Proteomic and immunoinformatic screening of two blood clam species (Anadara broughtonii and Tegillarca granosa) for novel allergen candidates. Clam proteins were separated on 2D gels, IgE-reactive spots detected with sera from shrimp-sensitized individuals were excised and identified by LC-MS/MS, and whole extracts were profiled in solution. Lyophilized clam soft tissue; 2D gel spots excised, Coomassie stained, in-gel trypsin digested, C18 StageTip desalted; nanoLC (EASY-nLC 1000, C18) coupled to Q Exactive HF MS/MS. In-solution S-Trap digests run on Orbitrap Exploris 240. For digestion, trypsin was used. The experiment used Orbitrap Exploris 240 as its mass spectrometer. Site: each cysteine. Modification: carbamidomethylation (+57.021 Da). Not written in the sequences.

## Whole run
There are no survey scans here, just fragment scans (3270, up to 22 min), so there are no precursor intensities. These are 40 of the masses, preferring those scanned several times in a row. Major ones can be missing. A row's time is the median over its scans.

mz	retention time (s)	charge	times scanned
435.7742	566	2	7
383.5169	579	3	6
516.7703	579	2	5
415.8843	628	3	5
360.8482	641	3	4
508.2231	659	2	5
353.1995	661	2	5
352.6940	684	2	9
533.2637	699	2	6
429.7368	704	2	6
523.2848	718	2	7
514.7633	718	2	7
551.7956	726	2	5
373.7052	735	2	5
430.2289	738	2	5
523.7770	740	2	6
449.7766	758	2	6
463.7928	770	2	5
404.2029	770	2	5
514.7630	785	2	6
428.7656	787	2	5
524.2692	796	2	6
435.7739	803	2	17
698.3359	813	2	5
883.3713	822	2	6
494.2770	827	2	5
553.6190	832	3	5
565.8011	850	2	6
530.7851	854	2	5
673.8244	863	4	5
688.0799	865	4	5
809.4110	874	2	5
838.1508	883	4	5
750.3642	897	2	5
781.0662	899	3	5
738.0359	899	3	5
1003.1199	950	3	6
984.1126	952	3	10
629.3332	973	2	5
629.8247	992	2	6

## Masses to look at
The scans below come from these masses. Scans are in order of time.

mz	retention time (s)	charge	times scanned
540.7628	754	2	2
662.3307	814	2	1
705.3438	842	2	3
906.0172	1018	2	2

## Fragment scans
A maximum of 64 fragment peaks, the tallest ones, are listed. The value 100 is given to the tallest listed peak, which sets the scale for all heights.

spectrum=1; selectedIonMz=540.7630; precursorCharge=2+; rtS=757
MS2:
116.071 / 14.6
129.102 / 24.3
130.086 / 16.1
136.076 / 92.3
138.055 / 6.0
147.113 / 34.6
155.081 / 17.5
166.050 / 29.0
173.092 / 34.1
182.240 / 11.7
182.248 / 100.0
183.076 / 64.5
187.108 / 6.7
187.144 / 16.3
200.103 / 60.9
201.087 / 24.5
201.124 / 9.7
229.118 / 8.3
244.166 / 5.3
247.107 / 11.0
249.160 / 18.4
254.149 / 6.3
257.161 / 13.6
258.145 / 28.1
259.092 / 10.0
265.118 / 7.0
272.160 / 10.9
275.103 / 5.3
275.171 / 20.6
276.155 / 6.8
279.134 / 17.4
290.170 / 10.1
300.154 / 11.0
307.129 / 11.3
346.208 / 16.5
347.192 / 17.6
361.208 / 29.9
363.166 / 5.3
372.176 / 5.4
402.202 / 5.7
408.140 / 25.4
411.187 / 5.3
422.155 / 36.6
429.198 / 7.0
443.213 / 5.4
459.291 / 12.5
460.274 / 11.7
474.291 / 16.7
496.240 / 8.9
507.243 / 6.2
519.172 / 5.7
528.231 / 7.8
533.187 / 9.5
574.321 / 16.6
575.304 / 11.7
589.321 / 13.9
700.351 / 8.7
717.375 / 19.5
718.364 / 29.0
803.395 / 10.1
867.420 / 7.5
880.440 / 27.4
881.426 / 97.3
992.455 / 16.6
Top hit: AEYE[Methyl]DLAQK
Assignment confidence: highly likely, 90%
Ion assignments: 129.102 y(1)-H2O | 130.086 y(1)-NH3 | 136.076 Y immonium | 147.113 y(1) | 173.092 a(2) | 183.076 b(2)-H2O | 201.087 b(2) | 257.161 y(2)-H2O | 258.145 y(2)-NH3 | 275.171 y(2) | 300.154 internal DLA | 346.208 y(3) | 372.176 internal E[Methyl]DL | 422.155 internal YE[Methyl]D | 443.213 internal E[Methyl]DLA | 459.291 y(4) | 496.240 y(8)-H2O^2 | 574.321 y(5) | 700.351 y(6)-NH3 | 717.375 y(6) | 880.440 y(7) | 992.455 y(8)-NH3

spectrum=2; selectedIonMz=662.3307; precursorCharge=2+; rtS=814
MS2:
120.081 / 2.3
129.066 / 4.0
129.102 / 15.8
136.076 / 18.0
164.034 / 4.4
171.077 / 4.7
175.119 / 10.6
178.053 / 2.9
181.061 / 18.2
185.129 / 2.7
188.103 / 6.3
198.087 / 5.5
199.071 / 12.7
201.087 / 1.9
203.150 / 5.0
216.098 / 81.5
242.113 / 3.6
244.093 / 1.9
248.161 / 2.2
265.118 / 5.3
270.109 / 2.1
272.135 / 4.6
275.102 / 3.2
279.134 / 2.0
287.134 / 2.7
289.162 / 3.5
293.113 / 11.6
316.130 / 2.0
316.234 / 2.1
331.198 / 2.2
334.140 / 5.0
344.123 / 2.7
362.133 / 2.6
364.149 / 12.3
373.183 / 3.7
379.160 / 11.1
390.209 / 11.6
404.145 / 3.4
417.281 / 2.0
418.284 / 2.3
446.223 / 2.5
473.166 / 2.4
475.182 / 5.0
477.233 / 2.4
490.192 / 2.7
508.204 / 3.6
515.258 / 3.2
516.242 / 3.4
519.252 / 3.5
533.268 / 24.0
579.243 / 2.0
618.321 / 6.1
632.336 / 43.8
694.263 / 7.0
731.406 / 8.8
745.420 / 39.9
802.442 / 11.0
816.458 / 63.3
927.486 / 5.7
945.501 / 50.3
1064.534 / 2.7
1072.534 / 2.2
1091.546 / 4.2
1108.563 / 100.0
Top hit: SQYEALVE[Methyl]TNR
Assignment confidence: highly likely, 90%
Ion assignments: 136.076 Y immonium | 175.119 y(1) | 185.129 internal AL | 188.103 a(2) | 198.087 b(2)-H2O | 199.071 b(2)-NH3 | 201.087 internal EA | 216.098 b(2) | 265.118 internal YE-CO | 272.135 y(2)-NH3 | 275.102 internal YE-H2O | 289.162 y(2) | 293.113 internal YE | 362.133 b(3)-NH3 | 364.149 internal YEA | 373.183 y(3)-NH3 | 379.160 b(3) | 390.209 y(3) | 477.233 internal YEAL | 490.192 b(4)-H2O | 508.204 b(4) | 515.258 y(4)-H2O | 516.242 y(4)-NH3 | 533.268 y(4) | 579.243 b(5) | 632.336 y(5) | 745.420 y(6) | 816.458 y(7) | 927.486 y(8)-H2O | 945.501 y(8) | 1091.546 y(9)-NH3 | 1108.563 y(9)

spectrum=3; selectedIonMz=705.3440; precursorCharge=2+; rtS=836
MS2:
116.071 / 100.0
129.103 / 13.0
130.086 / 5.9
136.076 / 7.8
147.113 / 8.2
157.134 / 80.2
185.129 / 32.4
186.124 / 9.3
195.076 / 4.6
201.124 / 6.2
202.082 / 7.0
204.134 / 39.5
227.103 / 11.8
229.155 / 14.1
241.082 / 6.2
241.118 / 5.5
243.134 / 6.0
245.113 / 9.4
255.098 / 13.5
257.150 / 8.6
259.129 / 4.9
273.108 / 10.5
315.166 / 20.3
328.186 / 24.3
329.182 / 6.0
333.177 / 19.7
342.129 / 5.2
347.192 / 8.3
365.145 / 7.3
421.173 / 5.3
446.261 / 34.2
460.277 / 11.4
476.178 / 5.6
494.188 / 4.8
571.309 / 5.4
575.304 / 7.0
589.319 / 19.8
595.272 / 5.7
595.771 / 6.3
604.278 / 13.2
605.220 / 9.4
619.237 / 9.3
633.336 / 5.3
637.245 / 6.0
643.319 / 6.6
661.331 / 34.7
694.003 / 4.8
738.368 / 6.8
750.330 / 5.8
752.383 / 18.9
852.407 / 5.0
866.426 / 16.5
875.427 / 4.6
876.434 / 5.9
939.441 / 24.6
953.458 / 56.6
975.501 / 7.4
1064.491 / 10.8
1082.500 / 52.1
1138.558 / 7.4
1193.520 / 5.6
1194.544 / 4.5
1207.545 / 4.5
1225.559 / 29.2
Top hit: ALE[Methyl]ESNYE[Methyl]LEGK
Assignment confidence: more likely than not, 80%
Runners-up: ALE[Methyl]ESNYELE[Methyl]GK (less likely, 10%)
The doubt is over which residue is modified.
Ion assignments (best match): 129.103 y(1)-H2O | 130.086 y(1)-NH3 | 136.076 Y immonium | 147.113 y(1) | 157.134 a(2) | 185.129 b(2) | 186.124 y(2)-H2O | 202.082 internal SN | 204.134 y(2) | 229.155 internal LE[Methyl]-CO | 243.134 internal LE | 245.113 internal E[Methyl]E-CO | 255.098 internal E[Methyl]E-H2O | 257.150 internal LE[Methyl] | 273.108 internal E[Methyl]E | 315.166 y(3)-H2O | 328.186 b(3) | 333.177 y(3) | 365.145 internal SNY | 421.173 internal NYE[Methyl] | 446.261 y(4) | 494.188 internal ESNY | 571.309 y(5)-H2O | 589.319 y(5) | 604.278 y(10)-H2O^2 | 752.383 y(6) | 866.426 y(7) | 953.458 y(8) | 1064.491 y(9)-H2O | 1082.500 y(9) | 1207.545 y(10)-H2O | 1225.559 y(10)

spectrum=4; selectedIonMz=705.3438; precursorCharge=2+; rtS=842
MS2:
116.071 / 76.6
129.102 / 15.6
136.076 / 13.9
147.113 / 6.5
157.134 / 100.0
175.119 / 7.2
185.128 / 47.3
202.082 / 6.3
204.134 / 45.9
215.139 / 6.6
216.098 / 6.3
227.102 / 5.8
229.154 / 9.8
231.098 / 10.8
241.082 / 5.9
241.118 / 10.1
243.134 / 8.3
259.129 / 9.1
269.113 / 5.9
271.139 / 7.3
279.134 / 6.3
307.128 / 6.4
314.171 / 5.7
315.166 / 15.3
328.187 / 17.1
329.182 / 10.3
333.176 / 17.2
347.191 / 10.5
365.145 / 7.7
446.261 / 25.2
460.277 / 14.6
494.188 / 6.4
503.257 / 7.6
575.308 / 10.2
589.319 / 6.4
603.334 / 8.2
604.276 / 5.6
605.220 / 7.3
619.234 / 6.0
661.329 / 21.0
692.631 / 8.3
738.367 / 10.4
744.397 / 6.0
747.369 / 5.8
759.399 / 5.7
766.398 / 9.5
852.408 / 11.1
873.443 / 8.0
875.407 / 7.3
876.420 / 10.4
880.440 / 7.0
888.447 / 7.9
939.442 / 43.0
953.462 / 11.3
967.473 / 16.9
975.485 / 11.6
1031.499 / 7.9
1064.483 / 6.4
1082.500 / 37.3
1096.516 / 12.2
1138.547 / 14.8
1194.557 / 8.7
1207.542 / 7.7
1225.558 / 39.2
Top hit: ALE[Methyl]E[Methyl]SNYELEGK
Assignment confidence: highly likely, 90%
Ion assignments: 129.102 y(1)-H2O | 136.076 Y immonium | 147.113 y(1) | 157.134 a(2) | 185.128 b(2) | 202.082 internal SN | 204.134 y(2) | 215.139 internal EL-CO | 231.098 internal E[Methyl]S | 243.134 internal EL | 315.166 y(3)-H2O | 328.187 b(3) | 333.176 y(3) | 365.145 internal SNY | 446.261 y(4) | 494.188 internal SNYE | 575.308 y(5) | 604.276 y(10)-H2O^2 | 738.367 y(6) | 852.408 y(7) | 939.442 y(8) | 1064.483 y(9)-H2O | 1082.500 y(9) | 1207.542 y(10)-H2O | 1225.558 y(10)

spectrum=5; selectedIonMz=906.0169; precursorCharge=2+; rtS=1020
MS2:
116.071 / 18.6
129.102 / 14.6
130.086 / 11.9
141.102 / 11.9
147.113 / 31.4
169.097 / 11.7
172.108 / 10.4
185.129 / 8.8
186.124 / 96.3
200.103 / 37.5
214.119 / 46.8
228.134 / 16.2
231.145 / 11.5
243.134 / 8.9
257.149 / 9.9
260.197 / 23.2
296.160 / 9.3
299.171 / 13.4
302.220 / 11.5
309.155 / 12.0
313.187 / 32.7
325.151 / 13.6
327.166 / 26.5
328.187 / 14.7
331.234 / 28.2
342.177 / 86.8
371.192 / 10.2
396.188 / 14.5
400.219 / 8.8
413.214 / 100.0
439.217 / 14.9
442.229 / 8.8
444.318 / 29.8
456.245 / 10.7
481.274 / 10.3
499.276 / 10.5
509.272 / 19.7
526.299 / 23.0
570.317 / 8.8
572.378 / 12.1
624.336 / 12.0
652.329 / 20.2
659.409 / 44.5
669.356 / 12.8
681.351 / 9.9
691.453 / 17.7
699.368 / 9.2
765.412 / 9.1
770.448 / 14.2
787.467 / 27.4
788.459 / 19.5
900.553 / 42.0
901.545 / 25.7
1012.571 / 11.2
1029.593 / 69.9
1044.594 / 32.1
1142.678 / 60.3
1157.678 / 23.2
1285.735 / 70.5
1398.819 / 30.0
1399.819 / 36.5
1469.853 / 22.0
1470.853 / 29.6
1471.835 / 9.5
Top hit: NVQALE[Methyl]IELQSQLALK
Assignment confidence: highly likely, 90%
Ion assignments: 129.102 y(1)-H2O | 130.086 y(1)-NH3 | 147.113 y(1) | 172.108 internal QA-CO | 185.129 internal AL | 186.124 a(2) | 200.103 internal QA | 214.119 b(2) | 228.134 internal VQ | 243.134 internal IE | 257.149 internal LE[Methyl] | 260.197 y(2) | 299.171 internal VQA | 313.187 internal QAL | 325.151 b(3)-NH3 | 328.187 internal ALE[Methyl] | 331.234 y(3) | 342.177 b(3) | 371.192 internal ELQ | 396.188 b(4)-NH3 | 400.219 internal SQLA | 413.214 b(4) | 444.318 y(4) | 456.245 internal QALE[Methyl] | 499.276 internal LE[Methyl]IE | 509.272 b(5)-NH3 | 526.299 b(5) | 572.378 y(5) | 652.329 b(6)-NH3 | 659.409 y(6) | 669.356 b(6) | 765.412 b(7)-NH3 | 787.467 y(7) | 900.553 y(8) | 1012.571 y(9)-NH3 | 1029.593 y(9) | 1142.678 y(10) | 1285.735 y(11) | 1398.819 y(12) | 1399.819 y(12)+i | 1469.853 y(13) | 1470.853 y(13)+i

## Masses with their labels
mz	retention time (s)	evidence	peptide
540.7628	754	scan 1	AEYE[Methyl]DLAQK
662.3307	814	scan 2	SQYEALVE[Methyl]TNR
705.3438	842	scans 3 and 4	ALE[Methyl]E[Methyl]SNYELEGK
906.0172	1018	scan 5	NVQALE[Methyl]IELQSQLALK